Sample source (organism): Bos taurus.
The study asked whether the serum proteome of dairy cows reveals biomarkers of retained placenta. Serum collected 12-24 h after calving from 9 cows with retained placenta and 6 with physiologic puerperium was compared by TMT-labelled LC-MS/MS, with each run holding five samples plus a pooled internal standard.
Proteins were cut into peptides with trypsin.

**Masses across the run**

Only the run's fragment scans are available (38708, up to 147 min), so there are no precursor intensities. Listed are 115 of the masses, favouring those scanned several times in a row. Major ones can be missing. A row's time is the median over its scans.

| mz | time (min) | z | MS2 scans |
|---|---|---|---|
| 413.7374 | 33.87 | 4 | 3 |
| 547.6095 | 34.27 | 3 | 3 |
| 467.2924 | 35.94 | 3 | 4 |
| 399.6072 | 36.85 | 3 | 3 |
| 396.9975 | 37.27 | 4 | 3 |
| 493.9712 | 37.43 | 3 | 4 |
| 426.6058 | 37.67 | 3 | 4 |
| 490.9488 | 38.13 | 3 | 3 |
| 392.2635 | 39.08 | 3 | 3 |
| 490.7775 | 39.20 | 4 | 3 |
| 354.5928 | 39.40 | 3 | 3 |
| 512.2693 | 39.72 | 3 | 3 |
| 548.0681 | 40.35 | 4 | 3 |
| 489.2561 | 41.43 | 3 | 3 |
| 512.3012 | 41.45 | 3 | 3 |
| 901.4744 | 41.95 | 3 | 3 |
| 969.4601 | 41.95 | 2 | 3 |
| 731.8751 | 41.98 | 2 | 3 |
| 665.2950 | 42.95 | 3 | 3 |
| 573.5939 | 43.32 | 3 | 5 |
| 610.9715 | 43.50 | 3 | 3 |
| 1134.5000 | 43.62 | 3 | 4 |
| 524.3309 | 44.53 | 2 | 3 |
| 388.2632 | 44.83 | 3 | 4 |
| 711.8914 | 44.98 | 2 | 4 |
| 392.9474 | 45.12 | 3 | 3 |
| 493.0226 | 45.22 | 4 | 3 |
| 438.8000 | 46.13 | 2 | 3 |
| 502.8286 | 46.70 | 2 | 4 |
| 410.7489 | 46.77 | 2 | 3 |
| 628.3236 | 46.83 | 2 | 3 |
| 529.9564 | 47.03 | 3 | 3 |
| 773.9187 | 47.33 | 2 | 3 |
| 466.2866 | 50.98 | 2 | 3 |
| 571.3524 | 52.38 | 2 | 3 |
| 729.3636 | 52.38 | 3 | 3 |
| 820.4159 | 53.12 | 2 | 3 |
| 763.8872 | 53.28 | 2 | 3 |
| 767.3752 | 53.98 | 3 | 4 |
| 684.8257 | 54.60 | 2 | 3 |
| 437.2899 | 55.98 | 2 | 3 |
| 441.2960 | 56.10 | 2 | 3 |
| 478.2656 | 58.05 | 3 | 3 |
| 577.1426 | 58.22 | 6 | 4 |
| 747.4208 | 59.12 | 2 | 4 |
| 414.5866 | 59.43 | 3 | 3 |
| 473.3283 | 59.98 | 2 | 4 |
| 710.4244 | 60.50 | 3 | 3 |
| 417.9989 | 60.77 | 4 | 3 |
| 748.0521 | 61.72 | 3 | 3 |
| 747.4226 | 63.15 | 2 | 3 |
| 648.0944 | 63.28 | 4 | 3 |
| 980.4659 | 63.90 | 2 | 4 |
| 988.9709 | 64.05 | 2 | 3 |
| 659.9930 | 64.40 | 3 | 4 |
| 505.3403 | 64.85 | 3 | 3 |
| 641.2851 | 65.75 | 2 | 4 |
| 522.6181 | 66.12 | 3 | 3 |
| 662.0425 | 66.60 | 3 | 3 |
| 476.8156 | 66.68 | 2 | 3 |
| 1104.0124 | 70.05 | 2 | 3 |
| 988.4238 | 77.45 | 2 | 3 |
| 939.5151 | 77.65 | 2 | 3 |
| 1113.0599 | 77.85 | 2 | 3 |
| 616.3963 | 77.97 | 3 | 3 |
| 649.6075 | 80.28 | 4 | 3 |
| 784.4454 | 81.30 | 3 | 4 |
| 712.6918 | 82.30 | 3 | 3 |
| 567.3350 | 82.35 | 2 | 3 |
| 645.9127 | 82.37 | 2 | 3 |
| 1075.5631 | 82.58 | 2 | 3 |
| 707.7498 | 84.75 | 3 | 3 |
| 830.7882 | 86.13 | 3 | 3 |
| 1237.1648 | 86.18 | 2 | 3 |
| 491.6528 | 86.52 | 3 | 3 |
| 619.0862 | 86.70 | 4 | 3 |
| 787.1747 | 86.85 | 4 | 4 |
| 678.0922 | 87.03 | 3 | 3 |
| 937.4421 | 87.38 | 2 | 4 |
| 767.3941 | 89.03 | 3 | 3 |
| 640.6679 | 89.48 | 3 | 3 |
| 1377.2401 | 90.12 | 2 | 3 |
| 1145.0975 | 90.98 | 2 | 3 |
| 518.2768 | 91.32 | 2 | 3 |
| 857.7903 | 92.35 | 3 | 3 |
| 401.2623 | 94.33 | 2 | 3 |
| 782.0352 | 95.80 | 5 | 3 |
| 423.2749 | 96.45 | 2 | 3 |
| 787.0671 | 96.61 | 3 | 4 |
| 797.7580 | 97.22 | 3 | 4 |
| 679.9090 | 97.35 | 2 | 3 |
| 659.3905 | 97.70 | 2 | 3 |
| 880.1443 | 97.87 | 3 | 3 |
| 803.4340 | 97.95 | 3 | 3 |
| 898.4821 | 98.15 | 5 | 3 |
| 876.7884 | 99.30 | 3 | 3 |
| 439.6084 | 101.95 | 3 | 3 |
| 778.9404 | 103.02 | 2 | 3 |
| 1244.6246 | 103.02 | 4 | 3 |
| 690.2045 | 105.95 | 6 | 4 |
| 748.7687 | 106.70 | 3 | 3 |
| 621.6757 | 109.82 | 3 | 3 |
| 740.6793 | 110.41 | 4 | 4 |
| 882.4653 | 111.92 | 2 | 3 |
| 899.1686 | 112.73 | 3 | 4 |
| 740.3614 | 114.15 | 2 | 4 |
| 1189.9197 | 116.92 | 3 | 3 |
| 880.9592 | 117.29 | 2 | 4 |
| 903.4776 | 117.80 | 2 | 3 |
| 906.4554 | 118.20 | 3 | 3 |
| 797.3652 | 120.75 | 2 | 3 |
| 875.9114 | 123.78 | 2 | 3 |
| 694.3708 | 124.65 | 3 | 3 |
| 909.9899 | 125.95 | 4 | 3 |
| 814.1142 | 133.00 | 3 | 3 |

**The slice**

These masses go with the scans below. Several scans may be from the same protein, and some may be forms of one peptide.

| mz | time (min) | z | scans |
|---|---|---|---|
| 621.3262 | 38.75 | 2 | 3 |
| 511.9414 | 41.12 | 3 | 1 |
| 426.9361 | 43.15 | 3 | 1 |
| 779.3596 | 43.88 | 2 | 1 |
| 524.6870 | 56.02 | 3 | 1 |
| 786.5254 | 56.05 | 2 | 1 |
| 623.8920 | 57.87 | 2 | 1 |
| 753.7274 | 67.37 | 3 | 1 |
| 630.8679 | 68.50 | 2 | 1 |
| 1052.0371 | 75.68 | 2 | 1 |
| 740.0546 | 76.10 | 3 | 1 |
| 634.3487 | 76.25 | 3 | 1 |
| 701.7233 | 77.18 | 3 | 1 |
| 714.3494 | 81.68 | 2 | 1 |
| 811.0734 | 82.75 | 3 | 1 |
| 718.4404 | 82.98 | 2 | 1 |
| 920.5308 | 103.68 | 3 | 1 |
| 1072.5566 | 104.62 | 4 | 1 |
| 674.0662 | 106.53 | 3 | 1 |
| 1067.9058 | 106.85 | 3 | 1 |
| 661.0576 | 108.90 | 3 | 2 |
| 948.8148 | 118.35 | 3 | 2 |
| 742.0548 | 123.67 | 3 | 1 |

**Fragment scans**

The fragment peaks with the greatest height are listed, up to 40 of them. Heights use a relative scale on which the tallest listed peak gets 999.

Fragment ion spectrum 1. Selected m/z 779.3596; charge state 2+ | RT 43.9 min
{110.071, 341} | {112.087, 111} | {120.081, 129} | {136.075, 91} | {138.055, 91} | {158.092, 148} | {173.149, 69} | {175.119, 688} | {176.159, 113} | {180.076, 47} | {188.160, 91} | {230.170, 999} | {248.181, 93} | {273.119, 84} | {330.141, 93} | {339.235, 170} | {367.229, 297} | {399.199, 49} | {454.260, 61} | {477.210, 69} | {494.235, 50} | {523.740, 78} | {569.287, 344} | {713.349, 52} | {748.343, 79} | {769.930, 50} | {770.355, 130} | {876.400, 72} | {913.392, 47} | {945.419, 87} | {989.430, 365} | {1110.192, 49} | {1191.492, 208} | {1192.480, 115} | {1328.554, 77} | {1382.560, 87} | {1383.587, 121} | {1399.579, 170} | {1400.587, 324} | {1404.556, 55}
Proposed sequence: [TMT6plex]-HSDGSYSTFGDR
Chance of being right: 99%
Peaks accounted for:
{110.071, 341} immonium H | {112.087, 111} immonium R-NH3 | {120.081, 129} immonium F | {136.075, 91} immonium Y | {138.055, 91} ? | {158.092, 148} y1-NH3 | {173.149, 69} ? | {175.119, 688} y1 | {176.159, 113} ? | {180.076, 47} ? | {188.160, 91} ? | {230.170, 999} intact tag | {248.181, 93} ? | {273.119, 84} y2-NH3 | {330.141, 93} y3-NH3 | {339.235, 170} a1 | {367.229, 297} b1 | {399.199, 49} ? | {454.260, 61} b2 | {477.210, 69} y4-NH3 | {494.235, 50} y4 | {523.740, 78} b8-H2O 2+ | {569.287, 344} b3 | {713.349, 52} ? | {748.343, 79} ? | {769.930, 50} ? | {770.355, 130} prec-H2O 2+ | {876.400, 72} b6 | {913.392, 47} ? | {945.419, 87} b7-H2O | {989.430, 365} y9 | {1110.192, 49} ? | {1191.492, 208} y11 | {1192.480, 115} ? | {1328.554, 77} ? | {1382.560, 87} ? | {1383.587, 121} b11 | {1399.579, 170} ? | {1400.587, 324} ? | {1404.556, 55} ?

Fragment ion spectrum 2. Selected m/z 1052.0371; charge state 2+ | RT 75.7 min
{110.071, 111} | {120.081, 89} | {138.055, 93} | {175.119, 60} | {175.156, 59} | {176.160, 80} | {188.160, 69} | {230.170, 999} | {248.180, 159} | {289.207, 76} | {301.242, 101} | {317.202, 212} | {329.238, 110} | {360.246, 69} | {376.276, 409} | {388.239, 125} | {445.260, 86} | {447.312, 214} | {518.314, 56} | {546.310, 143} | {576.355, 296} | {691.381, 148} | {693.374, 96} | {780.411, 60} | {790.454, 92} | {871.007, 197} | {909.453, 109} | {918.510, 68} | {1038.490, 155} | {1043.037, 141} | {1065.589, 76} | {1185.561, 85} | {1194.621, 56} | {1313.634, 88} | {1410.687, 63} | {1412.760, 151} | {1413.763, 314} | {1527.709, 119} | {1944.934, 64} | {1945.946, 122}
Proposed sequence: [TMT6plex]-SAGTFSEEFQVDEAK[TMT6plex]
Chance of being right: 99%
Peaks accounted for:
{110.071, 111} ? | {120.081, 89} immonium F | {138.055, 93} ? | {175.119, 60} ? | {175.156, 59} ? | {176.160, 80} ? | {188.160, 69} ? | {230.170, 999} intact tag | {248.180, 159} ? | {289.207, 76} a1 | {301.242, 101} ? | {317.202, 212} b1 | {329.238, 110} ? | {360.246, 69} a2 | {376.276, 409} y1 | {388.239, 125} b2 | {445.260, 86} b3 | {447.312, 214} y2 | {518.314, 56} a4 | {546.310, 143} b4 | {576.355, 296} y3 | {691.381, 148} y4 | {693.374, 96} b5 | {780.411, 60} b6 | {790.454, 92} y5 | {871.007, 197} ? | {909.453, 109} b7 | {918.510, 68} y6 | {1038.490, 155} b8 | {1043.037, 141} prec-H2O 2+ | {1065.589, 76} ? | {1185.561, 85} b9 | {1194.621, 56} y8 | {1313.634, 88} b10 | {1410.687, 63} y10 | {1412.760, 151} ? | {1413.763, 314} ? | {1527.709, 119} b12 | {1944.934, 64} ? | {1945.946, 122} ?

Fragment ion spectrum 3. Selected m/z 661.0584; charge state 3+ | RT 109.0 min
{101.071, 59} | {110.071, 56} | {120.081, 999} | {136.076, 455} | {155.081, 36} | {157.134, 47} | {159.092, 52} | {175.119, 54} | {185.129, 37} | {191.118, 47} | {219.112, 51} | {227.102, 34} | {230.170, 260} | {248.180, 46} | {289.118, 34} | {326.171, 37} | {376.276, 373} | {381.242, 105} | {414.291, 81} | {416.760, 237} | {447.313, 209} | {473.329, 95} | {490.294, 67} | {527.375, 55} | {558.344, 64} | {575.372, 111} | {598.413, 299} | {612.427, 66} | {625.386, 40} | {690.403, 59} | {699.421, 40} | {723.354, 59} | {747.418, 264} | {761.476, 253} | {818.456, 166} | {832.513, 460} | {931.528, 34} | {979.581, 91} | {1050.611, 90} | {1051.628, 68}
Proposed sequence: [TMT6plex]-ALLAYAFALAGDQAK[TMT6plex]
Chance of being right: 99%
Peaks accounted for:
{101.071, 59} immonium Q | {110.071, 56} ? | {120.081, 999} immonium F | {136.076, 455} immonium Y | {155.081, 36} ? | {157.134, 47} internal LA-CO | {159.092, 52} ? | {175.119, 54} ? | {185.129, 37} internal LA | {191.118, 47} internal AF-CO | {219.112, 51} internal AF | {227.102, 34} ? | {230.170, 260} intact tag | {248.180, 46} ? | {289.118, 34} ? | {326.171, 37} ? | {376.276, 373} y1 | {381.242, 105} ? | {414.291, 81} b2 | {416.760, 237} ? | {447.313, 209} y2 | {473.329, 95} ? | {490.294, 67} ? | {527.375, 55} b3 | {558.344, 64} y3-NH3 | {575.372, 111} y3 | {598.413, 299} b4 | {612.427, 66} ? | {625.386, 40} ? | {690.403, 59} y4 | {699.421, 40} ? | {723.354, 59} ? | {747.418, 264} y5 | {761.476, 253} b5 | {818.456, 166} y6 | {832.513, 460} b6 | {931.528, 34} ? | {979.581, 91} b7 | {1050.611, 90} b8 | {1051.628, 68} ?

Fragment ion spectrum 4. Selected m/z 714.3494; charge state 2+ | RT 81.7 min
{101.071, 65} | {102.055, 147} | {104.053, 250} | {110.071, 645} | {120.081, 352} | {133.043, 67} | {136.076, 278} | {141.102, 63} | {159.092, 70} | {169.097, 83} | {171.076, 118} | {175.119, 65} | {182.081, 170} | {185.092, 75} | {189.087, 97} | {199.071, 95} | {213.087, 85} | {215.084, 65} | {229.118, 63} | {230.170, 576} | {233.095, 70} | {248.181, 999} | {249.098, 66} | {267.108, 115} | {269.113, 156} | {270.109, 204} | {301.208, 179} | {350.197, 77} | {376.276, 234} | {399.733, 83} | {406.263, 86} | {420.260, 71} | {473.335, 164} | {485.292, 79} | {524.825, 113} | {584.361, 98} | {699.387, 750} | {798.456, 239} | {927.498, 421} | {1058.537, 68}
Proposed sequence: [TMT6plex]-APSVDVEMTSY
Chance of being right: 99%
Peaks accounted for:
{101.071, 65} ? | {102.055, 147} immonium E | {104.053, 250} immonium M | {110.071, 645} ? | {120.081, 352} ? | {133.043, 67} ? | {136.076, 278} immonium Y | {141.102, 63} ? | {159.092, 70} ? | {169.097, 83} ? | {171.076, 118} ? | {175.119, 65} ? | {182.081, 170} y1 | {185.092, 75} ? | {189.087, 97} ? | {199.071, 95} ? | {213.087, 85} ? | {215.084, 65} ? | {229.118, 63} ? | {230.170, 576} intact tag | {233.095, 70} ? | {248.181, 999} ? | {249.098, 66} ? | {267.108, 115} ? | {269.113, 156} y2 | {270.109, 204} ? | {301.208, 179} b1 | {350.197, 77} ? | {376.276, 234} ? | {399.733, 83} ? | {406.263, 86} ? | {420.260, 71} ? | {473.335, 164} ? | {485.292, 79} b3 | {524.825, 113} ? | {584.361, 98} b4 | {699.387, 750} b5 | {798.456, 239} b6 | {927.498, 421} b7 | {1058.537, 68} b8

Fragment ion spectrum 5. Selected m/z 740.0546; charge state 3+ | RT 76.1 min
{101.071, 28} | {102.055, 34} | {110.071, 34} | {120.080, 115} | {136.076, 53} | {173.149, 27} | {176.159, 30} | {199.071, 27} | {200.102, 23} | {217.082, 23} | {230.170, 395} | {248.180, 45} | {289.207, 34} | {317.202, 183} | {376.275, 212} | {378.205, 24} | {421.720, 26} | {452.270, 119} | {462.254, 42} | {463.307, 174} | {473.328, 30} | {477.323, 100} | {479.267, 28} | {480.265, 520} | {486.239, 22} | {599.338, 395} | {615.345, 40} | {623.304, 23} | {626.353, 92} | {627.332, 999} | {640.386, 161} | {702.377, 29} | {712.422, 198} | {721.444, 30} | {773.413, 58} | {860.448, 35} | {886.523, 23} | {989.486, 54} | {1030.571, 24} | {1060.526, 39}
Proposed sequence: [TMT6plex]-AWQSASEAQGSFVYTK[TMT6plex]
Chance of being right: 99%
Peaks accounted for:
{101.071, 28} immonium Q | {102.055, 34} immonium E | {110.071, 34} ? | {120.080, 115} immonium F | {136.076, 53} immonium Y | {173.149, 27} ? | {176.159, 30} ? | {199.071, 27} ? | {200.102, 23} ? | {217.082, 23} ? | {230.170, 395} intact tag | {248.180, 45} ? | {289.207, 34} ? | {317.202, 183} ? | {376.275, 212} y1 | {378.205, 24} ? | {421.720, 26} ? | {452.270, 119} ? | {462.254, 42} ? | {463.307, 174} ? | {473.328, 30} ? | {477.323, 100} y2 | {479.267, 28} ? | {480.265, 520} ? | {486.239, 22} ? | {599.338, 395} ? | {615.345, 40} b3 | {623.304, 23} ? | {626.353, 92} ? | {627.332, 999} ? | {640.386, 161} y3 | {702.377, 29} b4 | {712.422, 198} ? | {721.444, 30} y4-H2O | {773.413, 58} b5 | {860.448, 35} b6 | {886.523, 23} y5 | {989.486, 54} b7 | {1030.571, 24} y7 | {1060.526, 39} b8

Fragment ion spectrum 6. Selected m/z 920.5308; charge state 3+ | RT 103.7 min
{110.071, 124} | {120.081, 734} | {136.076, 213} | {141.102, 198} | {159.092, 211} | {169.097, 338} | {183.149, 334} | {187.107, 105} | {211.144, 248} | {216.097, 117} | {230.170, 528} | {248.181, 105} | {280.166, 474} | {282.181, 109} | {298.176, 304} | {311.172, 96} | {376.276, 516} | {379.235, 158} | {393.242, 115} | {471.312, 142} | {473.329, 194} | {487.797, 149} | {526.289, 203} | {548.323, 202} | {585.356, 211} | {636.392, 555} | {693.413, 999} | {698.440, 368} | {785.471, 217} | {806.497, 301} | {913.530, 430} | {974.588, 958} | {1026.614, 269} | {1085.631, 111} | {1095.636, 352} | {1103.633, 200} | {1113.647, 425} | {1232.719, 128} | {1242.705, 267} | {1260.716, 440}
Proposed sequence: [TMT6plex]-LQGGLSQLSFPLSVEPALGPYK[TMT6plex]
Chance of being right: 99%
Peaks accounted for:
{110.071, 124} ? | {120.081, 734} immonium F | {136.076, 213} immonium Y | {141.102, 198} internal PA-CO | {159.092, 211} ? | {169.097, 338} internal PA | {183.149, 334} internal PL-CO | {187.107, 105} internal SV | {211.144, 248} internal PL | {216.097, 117} internal SQ | {230.170, 528} intact tag | {248.181, 105} ? | {280.166, 474} internal PLS-H2O | {282.181, 109} internal PAL | {298.176, 304} internal PLS | {311.172, 96} ? | {376.276, 516} y1 | {379.235, 158} ? | {393.242, 115} ? | {471.312, 142} b2 | {473.329, 194} ? | {487.797, 149} y7 2+ | {526.289, 203} internal PLSVE | {548.323, 202} ? | {585.356, 211} b4 | {636.392, 555} y3 | {693.413, 999} y4 | {698.440, 368} b5 | {785.471, 217} b6 | {806.497, 301} y5 | {913.530, 430} b7 | {974.588, 958} y7 | {1026.614, 269} b8 | {1085.631, 111} ? | {1095.636, 352} b9-H2O | {1103.633, 200} y8 | {1113.647, 425} b9 | {1232.719, 128} a10 | {1242.705, 267} b10-H2O | {1260.716, 440} b10

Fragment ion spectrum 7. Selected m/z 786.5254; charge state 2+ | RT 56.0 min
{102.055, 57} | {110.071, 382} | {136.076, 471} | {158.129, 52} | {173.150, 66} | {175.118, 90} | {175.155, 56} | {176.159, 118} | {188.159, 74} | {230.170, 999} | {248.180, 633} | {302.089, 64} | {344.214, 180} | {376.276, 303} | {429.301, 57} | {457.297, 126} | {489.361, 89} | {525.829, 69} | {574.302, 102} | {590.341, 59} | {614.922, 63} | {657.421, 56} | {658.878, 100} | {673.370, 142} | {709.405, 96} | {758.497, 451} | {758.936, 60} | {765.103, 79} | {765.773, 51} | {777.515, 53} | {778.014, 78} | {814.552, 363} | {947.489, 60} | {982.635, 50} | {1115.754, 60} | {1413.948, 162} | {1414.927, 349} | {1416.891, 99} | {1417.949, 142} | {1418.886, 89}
Proposed sequence: [TMT6plex]-NLK[TMT6plex]PATIK[TMT6plex]
Chance of being right: 99%
Peaks accounted for:
{102.055, 57} ? | {110.071, 382} ? | {136.076, 471} ? | {158.129, 52} ? | {173.150, 66} ? | {175.118, 90} ? | {175.155, 56} ? | {176.159, 118} ? | {188.159, 74} ? | {230.170, 999} intact tag | {248.180, 633} ? | {302.089, 64} ? | {344.214, 180} b1 | {376.276, 303} y1 | {429.301, 57} a2 | {457.297, 126} b2 | {489.361, 89} y2 | {525.829, 69} ? | {574.302, 102} ? | {590.341, 59} ? | {614.922, 63} y7 2+ | {657.421, 56} ? | {658.878, 100} ? | {673.370, 142} ? | {709.405, 96} ? | {758.497, 451} y5 | {758.936, 60} ? | {765.103, 79} ? | {765.773, 51} ? | {777.515, 53} prec-H2O 2+ | {778.014, 78} prec-NH3 2+ | {814.552, 363} b3 | {947.489, 60} ? | {982.635, 50} b5 | {1115.754, 60} y6 | {1413.948, 162} ? | {1414.927, 349} ? | {1416.891, 99} ? | {1417.949, 142} ? | {1418.886, 89} ?

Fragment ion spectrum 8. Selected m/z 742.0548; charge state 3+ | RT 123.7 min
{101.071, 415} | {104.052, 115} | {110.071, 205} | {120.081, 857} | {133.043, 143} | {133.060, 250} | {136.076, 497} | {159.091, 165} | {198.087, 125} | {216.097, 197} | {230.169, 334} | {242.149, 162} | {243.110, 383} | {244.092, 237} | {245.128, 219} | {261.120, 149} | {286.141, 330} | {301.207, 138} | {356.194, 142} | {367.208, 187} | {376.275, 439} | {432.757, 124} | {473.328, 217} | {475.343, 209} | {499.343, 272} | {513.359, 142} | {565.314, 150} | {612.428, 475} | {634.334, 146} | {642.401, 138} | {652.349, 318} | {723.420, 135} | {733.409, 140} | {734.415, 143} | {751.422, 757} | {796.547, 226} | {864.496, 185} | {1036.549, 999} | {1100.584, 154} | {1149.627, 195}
Proposed sequence: [TMT6plex]-ATYSVLGDILGSAMQNLQN
Chance of being right: 99%
Peaks accounted for:
{101.071, 415} immonium Q | {104.052, 115} immonium M | {110.071, 205} ? | {120.081, 857} ? | {133.043, 143} ? | {133.060, 250} y1 | {136.076, 497} immonium Y | {159.091, 165} ? | {198.087, 125} internal GSA-H2O | {216.097, 197} internal GSA | {230.169, 334} intact tag | {242.149, 162} ? | {243.110, 383} y2-H2O | {244.092, 237} y2-NH3 | {245.128, 219} ? | {261.120, 149} y2 | {286.141, 330} internal LGD | {301.207, 138} b1 | {356.194, 142} y3-H2O | {367.208, 187} ? | {376.275, 439} ? | {432.757, 124} ? | {473.328, 217} ? | {475.343, 209} ? | {499.343, 272} ? | {513.359, 142} ? | {565.314, 150} b3 | {612.428, 475} ? | {634.334, 146} b4-H2O | {642.401, 138} ? | {652.349, 318} b4 | {723.420, 135} a5 | {733.409, 140} b5-H2O | {734.415, 143} ? | {751.422, 757} b5 | {796.547, 226} ? | {864.496, 185} b6 | {1036.549, 999} b8 | {1100.584, 154} ? | {1149.627, 195} b9

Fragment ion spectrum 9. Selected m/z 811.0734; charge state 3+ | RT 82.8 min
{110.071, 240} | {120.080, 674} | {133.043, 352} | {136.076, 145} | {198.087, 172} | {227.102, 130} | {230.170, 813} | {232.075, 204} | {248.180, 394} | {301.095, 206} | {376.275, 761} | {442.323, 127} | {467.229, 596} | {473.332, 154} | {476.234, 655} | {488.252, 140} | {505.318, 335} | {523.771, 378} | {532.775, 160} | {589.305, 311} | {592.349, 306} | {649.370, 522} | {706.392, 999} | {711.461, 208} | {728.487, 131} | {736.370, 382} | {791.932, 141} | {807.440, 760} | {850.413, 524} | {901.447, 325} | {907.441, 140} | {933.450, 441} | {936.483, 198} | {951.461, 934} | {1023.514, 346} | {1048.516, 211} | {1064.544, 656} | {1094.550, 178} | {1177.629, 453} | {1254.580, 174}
Proposed sequence: [TMT6plex]-EETFNTLLC[Carbamidomethyl]ASETGGSEK[TMT6plex]
Chance of being right: 99%
Peaks accounted for:
{110.071, 240} ? | {120.080, 674} immonium F | {133.043, 352} immonium C(cam) | {136.076, 145} ? | {198.087, 172} ? | {227.102, 130} ? | {230.170, 813} intact tag | {232.075, 204} internal C[Carbamidomethyl]A | {248.180, 394} ? | {301.095, 206} ? | {376.275, 761} y1 | {442.323, 127} ? | {467.229, 596} ? | {473.332, 154} ? | {476.234, 655} ? | {488.252, 140} b2 | {505.318, 335} y2 | {523.771, 378} ? | {532.775, 160} ? | {589.305, 311} b3 | {592.349, 306} y3 | {649.370, 522} y4 | {706.392, 999} y5 | {711.461, 208} ? | {728.487, 131} ? | {736.370, 382} b4 | {791.932, 141} ? | {807.440, 760} y6 | {850.413, 524} b5 | {901.447, 325} ? | {907.441, 140} ? | {933.450, 441} b6-H2O | {936.483, 198} y7 | {951.461, 934} b6 | {1023.514, 346} y8 | {1048.516, 211} ? | {1064.544, 656} b7 | {1094.550, 178} y9 | {1177.629, 453} b8 | {1254.580, 174} y10

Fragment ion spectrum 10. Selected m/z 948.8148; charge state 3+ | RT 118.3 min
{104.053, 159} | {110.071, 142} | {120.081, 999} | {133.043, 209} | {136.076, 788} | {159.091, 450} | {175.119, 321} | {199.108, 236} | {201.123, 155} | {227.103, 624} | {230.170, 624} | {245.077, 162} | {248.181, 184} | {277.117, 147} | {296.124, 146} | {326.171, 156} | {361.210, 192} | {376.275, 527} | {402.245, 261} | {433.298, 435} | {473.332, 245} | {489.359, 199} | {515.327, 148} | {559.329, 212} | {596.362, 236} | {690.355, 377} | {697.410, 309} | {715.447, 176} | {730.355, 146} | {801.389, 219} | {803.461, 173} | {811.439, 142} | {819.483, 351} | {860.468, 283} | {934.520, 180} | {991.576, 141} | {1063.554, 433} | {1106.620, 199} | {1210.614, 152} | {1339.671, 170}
Proposed sequence: [TMT6plex]-ISFLEDEFEVSVC[Carbamidomethyl]SLYTYGK[TMT6plex]
Chance of being right: 99%
Peaks accounted for:
{104.053, 159} ? | {110.071, 142} ? | {120.081, 999} immonium F | {133.043, 209} immonium C(cam) | {136.076, 788} immonium Y | {159.091, 450} ? | {175.119, 321} ? | {199.108, 236} ? | {201.123, 155} internal SL | {227.103, 624} ? | {230.170, 624} intact tag | {245.077, 162} internal ED | {248.181, 184} ? | {277.117, 147} internal EF | {296.124, 146} ? | {326.171, 156} ? | {361.210, 192} ? | {376.275, 527} y1 | {402.245, 261} ? | {433.298, 435} y2 | {473.332, 245} ? | {489.359, 199} ? | {515.327, 148} ? | {559.329, 212} ? | {596.362, 236} y3 | {690.355, 377} ? | {697.410, 309} y4 | {715.447, 176} ? | {730.355, 146} ? | {801.389, 219} ? | {803.461, 173} ? | {811.439, 142} ? | {819.483, 351} b5 | {860.468, 283} y5 | {934.520, 180} b6 | {991.576, 141} ? | {1063.554, 433} b7 | {1106.620, 199} ? | {1210.614, 152} b8 | {1339.671, 170} b9

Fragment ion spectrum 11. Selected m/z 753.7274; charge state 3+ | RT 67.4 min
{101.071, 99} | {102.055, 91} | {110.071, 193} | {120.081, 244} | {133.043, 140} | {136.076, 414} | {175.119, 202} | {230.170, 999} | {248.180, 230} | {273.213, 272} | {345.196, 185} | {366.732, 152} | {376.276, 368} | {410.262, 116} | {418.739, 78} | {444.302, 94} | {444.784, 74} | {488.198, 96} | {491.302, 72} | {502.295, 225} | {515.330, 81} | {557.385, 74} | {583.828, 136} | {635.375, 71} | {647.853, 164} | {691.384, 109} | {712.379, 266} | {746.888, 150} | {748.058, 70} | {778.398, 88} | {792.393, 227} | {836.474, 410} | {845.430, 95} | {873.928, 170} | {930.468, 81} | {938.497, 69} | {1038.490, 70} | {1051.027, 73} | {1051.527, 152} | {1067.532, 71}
Proposed sequence: [TMT6plex]-SAGTFSEEFQVDEAK[TMT6plex]R
Chance of being right: 60%
Other contenders: other (confidence 40%)
Peaks accounted for:
{101.071, 99} immonium Q | {102.055, 91} immonium E | {110.071, 193} ? | {120.081, 244} immonium F | {133.043, 140} ? | {136.076, 414} ? | {175.119, 202} y1 | {230.170, 999} intact tag | {248.180, 230} ? | {273.213, 272} ? | {345.196, 185} ? | {366.732, 152} y4 2+ | {376.276, 368} ? | {410.262, 116} ? | {418.739, 78} ? | {444.302, 94} ? | {444.784, 74} ? | {488.198, 96} ? | {491.302, 72} ? | {502.295, 225} ? | {515.330, 81} ? | {557.385, 74} ? | {583.828, 136} ? | {635.375, 71} ? | {647.853, 164} ? | {691.384, 109} ? | {712.379, 266} ? | {746.888, 150} ? | {748.058, 70} prec-NH3 3+ | {778.398, 88} ? | {792.393, 227} ? | {836.474, 410} ? | {845.430, 95} ? | {873.928, 170} ? | {930.468, 81} ? | {938.497, 69} ? | {1038.490, 70} b8 | {1051.027, 73} ? | {1051.527, 152} ? | {1067.532, 71} ?

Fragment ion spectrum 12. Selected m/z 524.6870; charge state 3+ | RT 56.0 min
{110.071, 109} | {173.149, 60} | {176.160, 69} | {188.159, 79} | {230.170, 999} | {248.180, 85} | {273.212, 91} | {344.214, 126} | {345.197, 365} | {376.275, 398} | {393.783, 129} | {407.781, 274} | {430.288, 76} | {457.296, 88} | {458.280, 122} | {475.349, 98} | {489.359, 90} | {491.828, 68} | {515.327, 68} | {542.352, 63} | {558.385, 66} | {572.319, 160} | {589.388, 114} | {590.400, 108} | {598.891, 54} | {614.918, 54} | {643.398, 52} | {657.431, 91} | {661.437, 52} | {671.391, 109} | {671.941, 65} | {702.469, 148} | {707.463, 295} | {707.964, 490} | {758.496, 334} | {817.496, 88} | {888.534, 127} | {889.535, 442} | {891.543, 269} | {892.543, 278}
The same neutral mass as scan 7, at another charge and at about the same time. Recurring here: that scan's b1, b2, y1, y2, y5 and y7 2+.
Proposed sequence: [TMT6plex]-NLK[TMT6plex]PATIK[TMT6plex]
Chance of being right: 99%
Peaks accounted for:
{110.071, 109} ? | {173.149, 60} ? | {176.160, 69} ? | {188.159, 79} ? | {230.170, 999} intact tag | {248.180, 85} ? | {273.212, 91} ? | {344.214, 126} b1 | {345.197, 365} ? | {376.275, 398} y1 | {393.783, 129} ? | {407.781, 274} b3 2+ | {430.288, 76} ? | {457.296, 88} b2 | {458.280, 122} ? | {475.349, 98} ? | {489.359, 90} y2 | {491.828, 68} b5 2+ | {515.327, 68} ? | {542.352, 63} b6 2+ | {558.385, 66} y6 2+ | {572.319, 160} ? | {589.388, 114} ? | {590.400, 108} y3 | {598.891, 54} b7 2+ | {614.918, 54} y7 2+ | {643.398, 52} ? | {657.431, 91} ? | {661.437, 52} y4 | {671.391, 109} ? | {671.941, 65} ? | {702.469, 148} ? | {707.463, 295} ? | {707.964, 490} ? | {758.496, 334} y5 | {817.496, 88} ? | {888.534, 127} ? | {889.535, 442} ? | {891.543, 269} ? | {892.543, 278} ?

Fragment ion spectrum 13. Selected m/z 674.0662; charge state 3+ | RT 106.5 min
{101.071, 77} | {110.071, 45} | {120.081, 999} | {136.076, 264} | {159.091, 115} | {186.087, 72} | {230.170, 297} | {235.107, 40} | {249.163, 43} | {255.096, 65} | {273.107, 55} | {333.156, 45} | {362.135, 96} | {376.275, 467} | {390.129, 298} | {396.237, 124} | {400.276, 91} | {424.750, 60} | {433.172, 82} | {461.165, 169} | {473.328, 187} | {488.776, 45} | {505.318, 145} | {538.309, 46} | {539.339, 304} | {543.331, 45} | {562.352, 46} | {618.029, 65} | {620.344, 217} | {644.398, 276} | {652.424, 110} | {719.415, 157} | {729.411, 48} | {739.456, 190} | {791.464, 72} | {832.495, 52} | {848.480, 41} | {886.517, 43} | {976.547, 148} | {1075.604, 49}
Proposed sequence: [TMT6plex]-GLPFFGQVLLVN[Deamidated]EK[TMT6plex]
Chance of being right: 99%
Peaks accounted for:
{101.071, 77} immonium Q | {110.071, 45} ? | {120.081, 999} immonium F | {136.076, 264} ? | {159.091, 115} ? | {186.087, 72} internal GQ | {230.170, 297} intact tag | {235.107, 40} ? | {249.163, 43} ? | {255.096, 65} ? | {273.107, 55} ? | {333.156, 45} internal FGQ | {362.135, 96} ? | {376.275, 467} y1 | {390.129, 298} ? | {396.237, 124} ? | {400.276, 91} b2 | {424.750, 60} ? | {433.172, 82} ? | {461.165, 169} ? | {473.328, 187} ? | {488.776, 45} ? | {505.318, 145} y2 | {538.309, 46} ? | {539.339, 304} ? | {543.331, 45} ? | {562.352, 46} ? | {618.029, 65} ? | {620.344, 217} y3 | {644.398, 276} b4 | {652.424, 110} ? | {719.415, 157} y4 | {729.411, 48} ? | {739.456, 190} ? | {791.464, 72} b5 | {832.495, 52} y5 | {848.480, 41} b6 | {886.517, 43} ? | {976.547, 148} b7 | {1075.604, 49} b8

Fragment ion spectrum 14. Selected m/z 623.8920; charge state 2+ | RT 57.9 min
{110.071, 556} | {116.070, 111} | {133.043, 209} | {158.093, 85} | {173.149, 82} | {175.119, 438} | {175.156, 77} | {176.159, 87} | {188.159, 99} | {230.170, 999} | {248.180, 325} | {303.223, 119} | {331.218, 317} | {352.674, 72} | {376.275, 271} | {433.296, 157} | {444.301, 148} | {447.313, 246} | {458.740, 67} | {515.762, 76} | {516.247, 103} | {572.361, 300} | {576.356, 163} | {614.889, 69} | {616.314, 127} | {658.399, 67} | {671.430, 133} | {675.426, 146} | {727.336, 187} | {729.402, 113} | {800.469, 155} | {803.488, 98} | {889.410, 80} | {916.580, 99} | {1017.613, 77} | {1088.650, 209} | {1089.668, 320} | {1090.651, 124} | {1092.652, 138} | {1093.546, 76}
Proposed sequence: [TMT6plex]-TLQVEAK[TMT6plex]
Chance of being right: 99%
Peaks accounted for:
{110.071, 556} ? | {116.070, 111} ? | {133.043, 209} ? | {158.093, 85} ? | {173.149, 82} ? | {175.119, 438} ? | {175.156, 77} ? | {176.159, 87} ? | {188.159, 99} ? | {230.170, 999} intact tag | {248.180, 325} ? | {303.223, 119} a1 | {331.218, 317} b1 | {352.674, 72} ? | {376.275, 271} y1 | {433.296, 157} ? | {444.301, 148} b2 | {447.313, 246} y2 | {458.740, 67} ? | {515.762, 76} ? | {516.247, 103} ? | {572.361, 300} b3 | {576.356, 163} y3 | {614.889, 69} prec-H2O 2+ | {616.314, 127} ? | {658.399, 67} y4-NH3 | {671.430, 133} b4 | {675.426, 146} y4 | {727.336, 187} ? | {729.402, 113} ? | {800.469, 155} b5 | {803.488, 98} y5 | {889.410, 80} ? | {916.580, 99} ? | {1017.613, 77} ? | {1088.650, 209} ? | {1089.668, 320} ? | {1090.651, 124} ? | {1092.652, 138} ? | {1093.546, 76} ?

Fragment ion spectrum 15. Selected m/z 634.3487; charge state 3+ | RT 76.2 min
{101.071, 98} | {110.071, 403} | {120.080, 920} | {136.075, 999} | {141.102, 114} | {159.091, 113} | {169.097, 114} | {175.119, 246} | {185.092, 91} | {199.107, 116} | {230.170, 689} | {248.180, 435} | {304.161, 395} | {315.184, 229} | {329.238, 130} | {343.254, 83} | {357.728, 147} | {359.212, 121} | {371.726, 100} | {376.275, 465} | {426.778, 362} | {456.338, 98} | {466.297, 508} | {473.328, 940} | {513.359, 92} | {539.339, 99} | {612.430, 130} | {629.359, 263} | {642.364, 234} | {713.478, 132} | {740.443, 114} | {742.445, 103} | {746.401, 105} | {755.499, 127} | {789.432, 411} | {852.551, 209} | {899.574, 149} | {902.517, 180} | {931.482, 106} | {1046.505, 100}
Proposed sequence: [TMT6plex]-VHYILN[Deamidated]GQILTDER
Chance of being right: 98%
Peaks accounted for:
{101.071, 98} immonium Q | {110.071, 403} immonium H | {120.080, 920} ? | {136.075, 999} immonium Y | {141.102, 114} ? | {159.091, 113} ? | {169.097, 114} ? | {175.119, 246} y1 | {185.092, 91} ? | {199.107, 116} ? | {230.170, 689} intact tag | {248.180, 435} ? | {304.161, 395} y2 | {315.184, 229} b3 2+ | {329.238, 130} b1 | {343.254, 83} ? | {357.728, 147} ? | {359.212, 121} ? | {371.726, 100} b4 2+ | {376.275, 465} ? | {426.778, 362} ? | {456.338, 98} ? | {466.297, 508} b2 | {473.328, 940} ? | {513.359, 92} ? | {539.339, 99} ? | {612.430, 130} ? | {629.359, 263} b3 | {642.364, 234} ? | {713.478, 132} ? | {740.443, 114} ? | {742.445, 103} b4 | {746.401, 105} y6 | {755.499, 127} ? | {789.432, 411} ? | {852.551, 209} ? | {899.574, 149} ? | {902.517, 180} ? | {931.482, 106} y8 | {1046.505, 100} y9

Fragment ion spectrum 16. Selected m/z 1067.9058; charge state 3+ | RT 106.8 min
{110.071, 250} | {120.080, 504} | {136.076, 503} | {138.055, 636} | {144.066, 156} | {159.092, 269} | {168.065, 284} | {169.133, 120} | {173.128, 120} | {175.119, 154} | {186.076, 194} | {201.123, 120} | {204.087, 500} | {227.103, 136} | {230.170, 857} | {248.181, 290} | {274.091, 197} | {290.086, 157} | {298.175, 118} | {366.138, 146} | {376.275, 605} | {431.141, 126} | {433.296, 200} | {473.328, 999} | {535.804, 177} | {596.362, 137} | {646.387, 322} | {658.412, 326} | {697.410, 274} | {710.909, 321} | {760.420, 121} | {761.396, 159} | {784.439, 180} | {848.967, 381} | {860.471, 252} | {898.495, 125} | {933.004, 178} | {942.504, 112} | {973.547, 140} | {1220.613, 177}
Relative to scan 10, the neutral mass is about 357.27 Da heavier. Shared peaks include that scan's y1, y2, y3, y4 and y5.
Proposed sequence: [TMT6plex]-K[TMT6plex]ISFLEDEFEVSVC[Carbamidomethyl]SLYTYGK[TMT6plex]
Chance of being right: 99%
Peaks accounted for:
{110.071, 250} ? | {120.080, 504} immonium F | {136.076, 503} immonium Y | {138.055, 636} ? | {144.066, 156} ? | {159.092, 269} ? | {168.065, 284} ? | {169.133, 120} ? | {173.128, 120} ? | {175.119, 154} ? | {186.076, 194} ? | {201.123, 120} ? | {204.087, 500} ? | {227.103, 136} ? | {230.170, 857} intact tag | {248.181, 290} ? | {274.091, 197} ? | {290.086, 157} ? | {298.175, 118} ? | {366.138, 146} ? | {376.275, 605} y1 | {431.141, 126} ? | {433.296, 200} y2 | {473.328, 999} ? | {535.804, 177} ? | {596.362, 137} y3 | {646.387, 322} b7 2+ | {658.412, 326} ? | {697.410, 274} y4 | {710.909, 321} b8 2+ | {760.420, 121} ? | {761.396, 159} ? | {784.439, 180} b9 2+ | {848.967, 381} b10 2+ | {860.471, 252} y5 | {898.495, 125} b11 2+ | {933.004, 178} b12-H2O 2+ | {942.504, 112} ? | {973.547, 140} y6 | {1220.613, 177} y8

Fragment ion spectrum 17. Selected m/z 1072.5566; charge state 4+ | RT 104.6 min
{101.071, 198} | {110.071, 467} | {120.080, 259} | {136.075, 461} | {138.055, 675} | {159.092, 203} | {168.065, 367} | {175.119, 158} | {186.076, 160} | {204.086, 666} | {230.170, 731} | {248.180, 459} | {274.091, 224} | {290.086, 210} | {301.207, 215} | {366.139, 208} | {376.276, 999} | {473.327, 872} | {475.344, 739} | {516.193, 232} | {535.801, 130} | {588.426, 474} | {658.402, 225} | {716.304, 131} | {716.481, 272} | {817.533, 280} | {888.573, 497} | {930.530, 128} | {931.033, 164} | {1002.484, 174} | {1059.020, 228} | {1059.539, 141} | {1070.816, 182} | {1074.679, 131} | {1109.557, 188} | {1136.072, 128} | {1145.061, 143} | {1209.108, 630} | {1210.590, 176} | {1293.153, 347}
Proposed sequence: [TMT6plex]-APSVDVEMTSYC[Carbamidomethyl]LLAHLTAQPAPSSEDLSVATQIVK[TMT6plex]
Chance of being right: 90%
Peaks accounted for:
{101.071, 198} immonium Q | {110.071, 467} immonium H | {120.080, 259} ? | {136.075, 461} immonium Y | {138.055, 675} ? | {159.092, 203} ? | {168.065, 367} ? | {175.119, 158} ? | {186.076, 160} ? | {204.086, 666} ? | {230.170, 731} intact tag | {248.180, 459} ? | {274.091, 224} ? | {290.086, 210} ? | {301.207, 215} b1 | {366.139, 208} ? | {376.276, 999} y1 | {473.327, 872} ? | {475.344, 739} y2 | {516.193, 232} internal PSSED | {535.801, 130} ? | {588.426, 474} y3 | {658.402, 225} ? | {716.304, 131} ? | {716.481, 272} y4 | {817.533, 280} y5 | {888.573, 497} y6 | {930.530, 128} ? | {931.033, 164} ? | {1002.484, 174} b16 2+ | {1059.020, 228} b17 2+ | {1059.539, 141} ? | {1070.816, 182} ? | {1074.679, 131} y8 | {1109.557, 188} b18 2+ | {1136.072, 128} b19-H2O 2+ | {1145.061, 143} b19 2+ | {1209.108, 630} b20 2+ | {1210.590, 176} ? | {1293.153, 347} b22 2+

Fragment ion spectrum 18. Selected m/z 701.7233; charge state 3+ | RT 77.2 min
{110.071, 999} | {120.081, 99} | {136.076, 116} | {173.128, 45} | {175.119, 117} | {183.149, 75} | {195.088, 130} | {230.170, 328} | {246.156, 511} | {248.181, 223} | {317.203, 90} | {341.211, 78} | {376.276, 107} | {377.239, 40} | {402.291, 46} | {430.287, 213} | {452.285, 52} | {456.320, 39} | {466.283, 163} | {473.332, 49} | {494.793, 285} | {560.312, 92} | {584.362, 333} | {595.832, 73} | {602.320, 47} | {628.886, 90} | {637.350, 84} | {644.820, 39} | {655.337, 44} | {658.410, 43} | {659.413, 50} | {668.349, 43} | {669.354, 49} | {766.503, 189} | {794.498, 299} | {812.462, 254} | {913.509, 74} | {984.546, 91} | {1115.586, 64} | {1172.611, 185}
Proposed sequence: [TMT6plex]-SLPGPIHGMATPLAGIDAR
Chance of being right: 99%
Peaks accounted for:
{110.071, 999} immonium H | {120.081, 99} ? | {136.076, 116} ? | {173.128, 45} ? | {175.119, 117} y1 | {183.149, 75} ? | {195.088, 130} internal HG | {230.170, 328} intact tag | {246.156, 511} y2 | {248.181, 223} ? | {317.203, 90} b1 | {341.211, 78} ? | {376.276, 107} ? | {377.239, 40} ? | {402.291, 46} a2 | {430.287, 213} b2 | {452.285, 52} internal PLAGI | {456.320, 39} ? | {466.283, 163} b7 2+ | {473.332, 49} ? | {494.793, 285} b8 2+ | {560.312, 92} b9 2+ | {584.362, 333} b4 | {595.832, 73} b10 2+ | {602.320, 47} y6 | {628.886, 90} ? | {637.350, 84} b11-H2O 2+ | {644.820, 39} ? | {655.337, 44} y13 2+ | {658.410, 43} ? | {659.413, 50} ? | {668.349, 43} ? | {669.354, 49} ? | {766.503, 189} a6 | {794.498, 299} b6 | {812.462, 254} y8 | {913.509, 74} y9 | {984.546, 91} y10 | {1115.586, 64} y11 | {1172.611, 185} y12

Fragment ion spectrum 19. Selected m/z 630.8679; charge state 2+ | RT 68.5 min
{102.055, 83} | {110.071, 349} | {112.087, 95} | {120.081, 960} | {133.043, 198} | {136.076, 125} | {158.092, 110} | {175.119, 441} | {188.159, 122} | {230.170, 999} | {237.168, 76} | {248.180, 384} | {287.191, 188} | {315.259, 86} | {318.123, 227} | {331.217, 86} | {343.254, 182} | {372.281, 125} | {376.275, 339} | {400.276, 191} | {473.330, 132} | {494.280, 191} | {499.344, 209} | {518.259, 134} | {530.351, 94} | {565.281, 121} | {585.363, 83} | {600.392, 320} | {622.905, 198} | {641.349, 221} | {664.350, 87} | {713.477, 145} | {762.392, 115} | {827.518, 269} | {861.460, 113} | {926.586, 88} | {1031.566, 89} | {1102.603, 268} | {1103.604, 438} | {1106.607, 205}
Proposed sequence: [TMT6plex]-GLVTINVC[Carbamidomethyl]R
Chance of being right: 99%
Peaks accounted for:
{102.055, 83} ? | {110.071, 349} ? | {112.087, 95} immonium R-NH3 | {120.081, 960} ? | {133.043, 198} immonium C(cam) | {136.076, 125} ? | {158.092, 110} y1-NH3 | {175.119, 441} y1 | {188.159, 122} ? | {230.170, 999} intact tag | {237.168, 76} ? | {248.180, 384} ? | {287.191, 188} b1 | {315.259, 86} ? | {318.123, 227} y2-NH3 | {331.217, 86} ? | {343.254, 182} ? | {372.281, 125} a2 | {376.275, 339} ? | {400.276, 191} b2 | {473.330, 132} ? | {494.280, 191} ? | {499.344, 209} b3 | {518.259, 134} ? | {530.351, 94} ? | {565.281, 121} ? | {585.363, 83} ? | {600.392, 320} b4 | {622.905, 198} ? | {641.349, 221} ? | {664.350, 87} ? | {713.477, 145} b5 | {762.392, 115} y6 | {827.518, 269} b6 | {861.460, 113} y7 | {926.586, 88} b7 | {1031.566, 89} ? | {1102.603, 268} ? | {1103.604, 438} ? | {1106.607, 205} ?

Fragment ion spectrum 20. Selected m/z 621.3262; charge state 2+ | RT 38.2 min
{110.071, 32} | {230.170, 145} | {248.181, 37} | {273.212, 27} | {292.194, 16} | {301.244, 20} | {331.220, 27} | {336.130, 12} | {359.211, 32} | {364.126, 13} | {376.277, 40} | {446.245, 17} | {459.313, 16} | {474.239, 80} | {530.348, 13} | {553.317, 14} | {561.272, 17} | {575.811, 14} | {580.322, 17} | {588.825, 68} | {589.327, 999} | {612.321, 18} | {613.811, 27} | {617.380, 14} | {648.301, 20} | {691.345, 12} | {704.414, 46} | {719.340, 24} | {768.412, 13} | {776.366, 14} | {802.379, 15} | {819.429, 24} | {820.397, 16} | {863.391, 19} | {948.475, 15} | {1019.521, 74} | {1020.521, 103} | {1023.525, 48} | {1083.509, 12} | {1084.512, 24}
Proposed sequence: [TMT6plex]-EDSSAM[Oxidation]K[TMT6plex]
Chance of being right: 90%
Peaks accounted for:
{110.071, 32} ? | {230.170, 145} intact tag | {248.181, 37} ? | {273.212, 27} ? | {292.194, 16} ? | {301.244, 20} ? | {331.220, 27} a1 | {336.130, 12} ? | {359.211, 32} b1 | {364.126, 13} ? | {376.277, 40} y1 | {446.245, 17} a2 | {459.313, 16} y2-CH4SO | {474.239, 80} b2 | {530.348, 13} y3-CH4SO | {553.317, 14} ? | {561.272, 17} b3 | {575.811, 14} ? | {580.322, 17} ? | {588.825, 68} ? | {589.327, 999} prec-CH4SO 2+ | {612.321, 18} prec-H2O 2+ | {613.811, 27} ? | {617.380, 14} y4-CH4SO | {648.301, 20} b4 | {691.345, 12} a5 | {704.414, 46} y5-CH4SO | {719.340, 24} b5 | {768.412, 13} y5 | {776.366, 14} ? | {802.379, 15} b6-CH4SO | {819.429, 24} ? | {820.397, 16} ? | {863.391, 19} ? | {948.475, 15} ? | {1019.521, 74} ? | {1020.521, 103} ? | {1023.525, 48} ? | {1083.509, 12} ? | {1084.512, 24} ?

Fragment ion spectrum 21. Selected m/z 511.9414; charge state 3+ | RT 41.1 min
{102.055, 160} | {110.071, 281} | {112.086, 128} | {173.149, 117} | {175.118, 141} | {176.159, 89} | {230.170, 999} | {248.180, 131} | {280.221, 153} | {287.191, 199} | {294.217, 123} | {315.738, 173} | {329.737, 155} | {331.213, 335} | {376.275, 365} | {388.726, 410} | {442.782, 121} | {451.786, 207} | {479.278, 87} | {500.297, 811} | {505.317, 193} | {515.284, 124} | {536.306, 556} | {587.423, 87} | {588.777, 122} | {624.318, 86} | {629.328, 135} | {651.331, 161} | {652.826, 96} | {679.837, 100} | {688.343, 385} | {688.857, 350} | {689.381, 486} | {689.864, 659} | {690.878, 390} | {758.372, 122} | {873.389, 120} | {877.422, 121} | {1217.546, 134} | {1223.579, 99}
Proposed sequence: [TMT6plex]-GPMNEDREK[TMT6plex]
Chance of being right: 99%
Peaks accounted for:
{102.055, 160} immonium E | {110.071, 281} ? | {112.086, 128} immonium R-NH3 | {173.149, 117} ? | {175.118, 141} ? | {176.159, 89} ? | {230.170, 999} intact tag | {248.180, 131} ? | {280.221, 153} ? | {287.191, 199} b1 | {294.217, 123} ? | {315.738, 173} ? | {329.737, 155} ? | {331.213, 335} y3 2+ | {376.275, 365} y1 | {388.726, 410} y4 2+ | {442.782, 121} ? | {451.786, 207} ? | {479.278, 87} ? | {500.297, 811} ? | {505.317, 193} y2 | {515.284, 124} b3 | {536.306, 556} ? | {587.423, 87} ? | {588.777, 122} ? | {624.318, 86} y8 2+ | {629.328, 135} b4 | {651.331, 161} ? | {652.826, 96} ? | {679.837, 100} ? | {688.343, 385} ? | {688.857, 350} ? | {689.381, 486} ? | {689.864, 659} ? | {690.878, 390} ? | {758.372, 122} b5 | {873.389, 120} b6 | {877.422, 121} ? | {1217.546, 134} ? | {1223.579, 99} ?

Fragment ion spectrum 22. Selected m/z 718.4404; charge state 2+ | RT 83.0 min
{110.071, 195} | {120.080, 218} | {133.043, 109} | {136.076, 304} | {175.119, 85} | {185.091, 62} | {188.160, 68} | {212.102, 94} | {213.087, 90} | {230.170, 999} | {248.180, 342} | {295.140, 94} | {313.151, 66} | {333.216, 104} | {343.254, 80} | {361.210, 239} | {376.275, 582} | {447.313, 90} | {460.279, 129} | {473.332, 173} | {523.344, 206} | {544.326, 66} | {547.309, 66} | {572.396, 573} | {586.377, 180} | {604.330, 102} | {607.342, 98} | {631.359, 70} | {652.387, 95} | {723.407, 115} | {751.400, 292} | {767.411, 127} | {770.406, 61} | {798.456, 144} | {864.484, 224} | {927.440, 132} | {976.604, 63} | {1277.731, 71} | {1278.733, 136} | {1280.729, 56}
Proposed sequence: [TMT6plex]-MVSGFIPVK[TMT6plex]
Chance of being right: 99%
Peaks accounted for:
{110.071, 195} ? | {120.080, 218} immonium F | {133.043, 109} ? | {136.076, 304} ? | {175.119, 85} ? | {185.091, 62} ? | {188.160, 68} ? | {212.102, 94} ? | {213.087, 90} ? | {230.170, 999} intact tag | {248.180, 342} ? | {295.140, 94} ? | {313.151, 66} ? | {333.216, 104} a1 | {343.254, 80} ? | {361.210, 239} b1 | {376.275, 582} y1 | {447.313, 90} ? | {460.279, 129} b2 | {473.332, 173} ? | {523.344, 206} ? | {544.326, 66} ? | {547.309, 66} b3 | {572.396, 573} y3 | {586.377, 180} ? | {604.330, 102} b4 | {607.342, 98} ? | {631.359, 70} ? | {652.387, 95} ? | {723.407, 115} a5 | {751.400, 292} b5 | {767.411, 127} ? | {770.406, 61} ? | {798.456, 144} ? | {864.484, 224} b6 | {927.440, 132} ? | {976.604, 63} y7 | {1277.731, 71} ? | {1278.733, 136} ? | {1280.729, 56} ?

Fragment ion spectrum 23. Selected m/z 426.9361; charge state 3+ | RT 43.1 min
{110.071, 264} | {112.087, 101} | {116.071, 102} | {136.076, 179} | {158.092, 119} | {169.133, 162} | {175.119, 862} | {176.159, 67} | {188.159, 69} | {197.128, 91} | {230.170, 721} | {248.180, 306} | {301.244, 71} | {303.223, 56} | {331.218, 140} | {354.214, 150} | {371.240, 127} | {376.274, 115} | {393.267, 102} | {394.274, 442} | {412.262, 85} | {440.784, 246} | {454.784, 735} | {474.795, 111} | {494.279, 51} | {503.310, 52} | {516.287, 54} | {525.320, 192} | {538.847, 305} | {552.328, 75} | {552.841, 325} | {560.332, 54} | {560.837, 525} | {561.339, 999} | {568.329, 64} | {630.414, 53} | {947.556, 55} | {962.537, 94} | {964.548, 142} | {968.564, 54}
Proposed sequence: [TMT6plex]-TYGK[TMT6plex]PVR
Chance of being right: 95%
Peaks accounted for:
{110.071, 264} ? | {112.087, 101} immonium R-NH3 | {116.071, 102} ? | {136.076, 179} immonium Y | {158.092, 119} y1-NH3 | {169.133, 162} ? | {175.119, 862} y1 | {176.159, 67} ? | {188.159, 69} ? | {197.128, 91} ? | {230.170, 721} intact tag | {248.180, 306} ? | {301.244, 71} ? | {303.223, 56} a1 | {331.218, 140} b1 | {354.214, 150} y3-NH3 | {371.240, 127} y3 | {376.274, 115} ? | {393.267, 102} y5 2+ | {394.274, 442} ? | {412.262, 85} ? | {440.784, 246} ? | {454.784, 735} b4 2+ | {474.795, 111} y6 2+ | {494.279, 51} b2 | {503.310, 52} b5 2+ | {516.287, 54} ? | {525.320, 192} ? | {538.847, 305} ? | {552.328, 75} ? | {552.841, 325} b6 2+ | {560.332, 54} ? | {560.837, 525} ? | {561.339, 999} ? | {568.329, 64} ? | {630.414, 53} ? | {947.556, 55} ? | {962.537, 94} ? | {964.548, 142} ? | {968.564, 54} ?

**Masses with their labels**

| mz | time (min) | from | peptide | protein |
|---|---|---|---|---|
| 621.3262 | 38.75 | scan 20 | [TMT6plex]-EDSSAM[Oxidation]K[TMT6plex] | Pregnancy zone protein (F1MJK3) |
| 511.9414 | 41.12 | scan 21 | [TMT6plex]-GPMNEDREK[TMT6plex] | Pregnancy zone protein (F1MJK3) |
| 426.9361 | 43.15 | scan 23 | [TMT6plex]-TYGK[TMT6plex]PVR | Pregnancy zone protein (F1MJK3) |
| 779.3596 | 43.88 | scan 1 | [TMT6plex]-HSDGSYSTFGDR | Pregnancy zone protein (F1MJK3) |
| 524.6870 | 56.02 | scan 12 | [TMT6plex]-NLK[TMT6plex]PATIK[TMT6plex] | Pregnancy zone protein (F1MJK3) |
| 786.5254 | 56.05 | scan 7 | [TMT6plex]-NLK[TMT6plex]PATIK[TMT6plex] | Pregnancy zone protein (F1MJK3) |
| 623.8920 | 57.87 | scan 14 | [TMT6plex]-TLQVEAK[TMT6plex] | Pregnancy zone protein (F1MJK3) |
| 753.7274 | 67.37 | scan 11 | [TMT6plex]-SAGTFSEEFQVDEAK[TMT6plex]R (uncertain) | Pregnancy zone protein (F1MJK3), if the peptide is right |
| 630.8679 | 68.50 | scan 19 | [TMT6plex]-GLVTINVC[Carbamidomethyl]R | Pregnancy zone protein (F1MJK3) |
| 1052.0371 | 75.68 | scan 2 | [TMT6plex]-SAGTFSEEFQVDEAK[TMT6plex] | Pregnancy zone protein (F1MJK3) |
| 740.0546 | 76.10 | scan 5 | [TMT6plex]-AWQSASEAQGSFVYTK[TMT6plex] | Pregnancy zone protein (F1MJK3) |
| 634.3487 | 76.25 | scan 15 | [TMT6plex]-VHYILN[Deamidated]GQILTDER | Pregnancy zone protein (F1MJK3) |
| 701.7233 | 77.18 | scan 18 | [TMT6plex]-SLPGPIHGMATPLAGIDAR | Pregnancy zone protein (F1MJK3) |
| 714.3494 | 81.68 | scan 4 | [TMT6plex]-APSVDVEMTSY | Pregnancy zone protein (F1MJK3) |
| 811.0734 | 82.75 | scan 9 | [TMT6plex]-EETFNTLLC[Carbamidomethyl]ASETGGSEK[TMT6plex] | Pregnancy zone protein (F1MJK3) |
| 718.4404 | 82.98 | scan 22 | [TMT6plex]-MVSGFIPVK[TMT6plex] | Pregnancy zone protein (F1MJK3) |
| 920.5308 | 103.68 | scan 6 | [TMT6plex]-LQGGLSQLSFPLSVEPALGPYK[TMT6plex] | Pregnancy zone protein (F1MJK3) |
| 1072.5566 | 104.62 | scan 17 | [TMT6plex]-APSVDVEMTSYC[Carbamidomethyl]LLAHLTAQPAPSSEDLSVATQIVK[TMT6plex] | Pregnancy zone protein (F1MJK3) |
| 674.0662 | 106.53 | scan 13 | [TMT6plex]-GLPFFGQVLLVN[Deamidated]EK[TMT6plex] | Pregnancy zone protein (F1MJK3) |
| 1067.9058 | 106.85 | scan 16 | [TMT6plex]-K[TMT6plex]ISFLEDEFEVSVC[Carbamidomethyl]SLYTYGK[TMT6plex] | Pregnancy zone protein (F1MJK3) |
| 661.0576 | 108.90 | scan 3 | [TMT6plex]-ALLAYAFALAGDQAK[TMT6plex] | Pregnancy zone protein (F1MJK3) |
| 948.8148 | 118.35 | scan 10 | [TMT6plex]-ISFLEDEFEVSVC[Carbamidomethyl]SLYTYGK[TMT6plex] | Pregnancy zone protein (F1MJK3) |
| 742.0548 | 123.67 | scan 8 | [TMT6plex]-ATYSVLGDILGSAMQNLQN | Pregnancy zone protein (F1MJK3) |

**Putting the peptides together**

- Scans 1, 2, 3, 4, 5, 6, 7, 8, 9, 10, 12, 13, 14, 15, 16, 17, 18, 19, 20, 21, 22 and 23: 21 peptides of Pregnancy zone protein (LOC506828, F1MJK3). These scans cover residues 178-199, 233-265, 315-321, 358-371, 474-487, 630-638, 708-726, 735-741, 928-945, 961-979, 1035-1046, 1146-1176, 1215-1250, 1296-1310, 1400-1408 and 1456-1463 of its 1491 residues. Scan 11 may belong here too.